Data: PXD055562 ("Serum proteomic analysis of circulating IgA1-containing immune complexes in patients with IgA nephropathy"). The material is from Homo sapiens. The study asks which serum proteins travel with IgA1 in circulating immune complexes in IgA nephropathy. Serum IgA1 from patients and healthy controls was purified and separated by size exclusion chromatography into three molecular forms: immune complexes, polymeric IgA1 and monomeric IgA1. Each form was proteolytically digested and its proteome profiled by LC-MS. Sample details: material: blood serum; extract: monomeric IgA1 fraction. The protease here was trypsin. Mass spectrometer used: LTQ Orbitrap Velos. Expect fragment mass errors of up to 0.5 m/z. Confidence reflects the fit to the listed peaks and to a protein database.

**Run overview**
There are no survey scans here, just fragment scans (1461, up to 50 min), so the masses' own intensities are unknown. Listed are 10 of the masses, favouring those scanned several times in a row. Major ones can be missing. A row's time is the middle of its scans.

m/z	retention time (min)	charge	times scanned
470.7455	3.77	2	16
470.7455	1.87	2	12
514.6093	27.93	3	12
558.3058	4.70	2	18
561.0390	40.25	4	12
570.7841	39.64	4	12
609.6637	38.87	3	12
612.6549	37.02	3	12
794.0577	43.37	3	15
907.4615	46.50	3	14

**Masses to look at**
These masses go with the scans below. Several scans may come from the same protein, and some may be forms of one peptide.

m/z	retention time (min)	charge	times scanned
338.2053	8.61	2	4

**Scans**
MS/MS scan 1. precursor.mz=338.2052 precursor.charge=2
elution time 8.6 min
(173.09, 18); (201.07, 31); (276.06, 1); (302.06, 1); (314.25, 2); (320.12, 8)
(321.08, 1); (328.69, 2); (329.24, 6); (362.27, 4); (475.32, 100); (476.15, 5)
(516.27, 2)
Interpretation: TVLSGAK (0.60); or none of these (0.40)
Annotated peaks: 362.27 [y4], 475.32 [y5], 201.07 [b2], 314.25 [b3], 173.09 [a2], 329.24 [precursor-H2O++], 476.15 [y5 isotope]

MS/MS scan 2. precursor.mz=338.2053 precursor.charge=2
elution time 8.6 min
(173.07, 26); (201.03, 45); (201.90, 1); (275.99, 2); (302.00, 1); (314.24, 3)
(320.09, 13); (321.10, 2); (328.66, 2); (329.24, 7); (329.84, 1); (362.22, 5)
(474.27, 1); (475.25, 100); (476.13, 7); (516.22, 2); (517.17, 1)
Interpretation: TVLSGAK (0.45); or none of these (0.55)
Annotated peaks: 362.22 [y4], 475.25 [y5], 201.03 [b2], 314.24 [b3], 173.07 [a2], 329.24 [precursor-H2O++], 476.13 [y5 isotope]

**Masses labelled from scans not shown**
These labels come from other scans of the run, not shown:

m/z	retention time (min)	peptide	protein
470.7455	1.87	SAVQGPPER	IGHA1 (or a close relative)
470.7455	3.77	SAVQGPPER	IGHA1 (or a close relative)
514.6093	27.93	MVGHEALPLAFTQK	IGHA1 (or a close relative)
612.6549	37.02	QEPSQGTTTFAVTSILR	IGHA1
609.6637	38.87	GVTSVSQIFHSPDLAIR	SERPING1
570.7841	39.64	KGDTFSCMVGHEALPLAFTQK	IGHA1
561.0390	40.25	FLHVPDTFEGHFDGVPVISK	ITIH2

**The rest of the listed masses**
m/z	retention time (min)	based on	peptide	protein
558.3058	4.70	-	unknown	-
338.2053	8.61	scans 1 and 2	TVLSGAK (uncertain)	-
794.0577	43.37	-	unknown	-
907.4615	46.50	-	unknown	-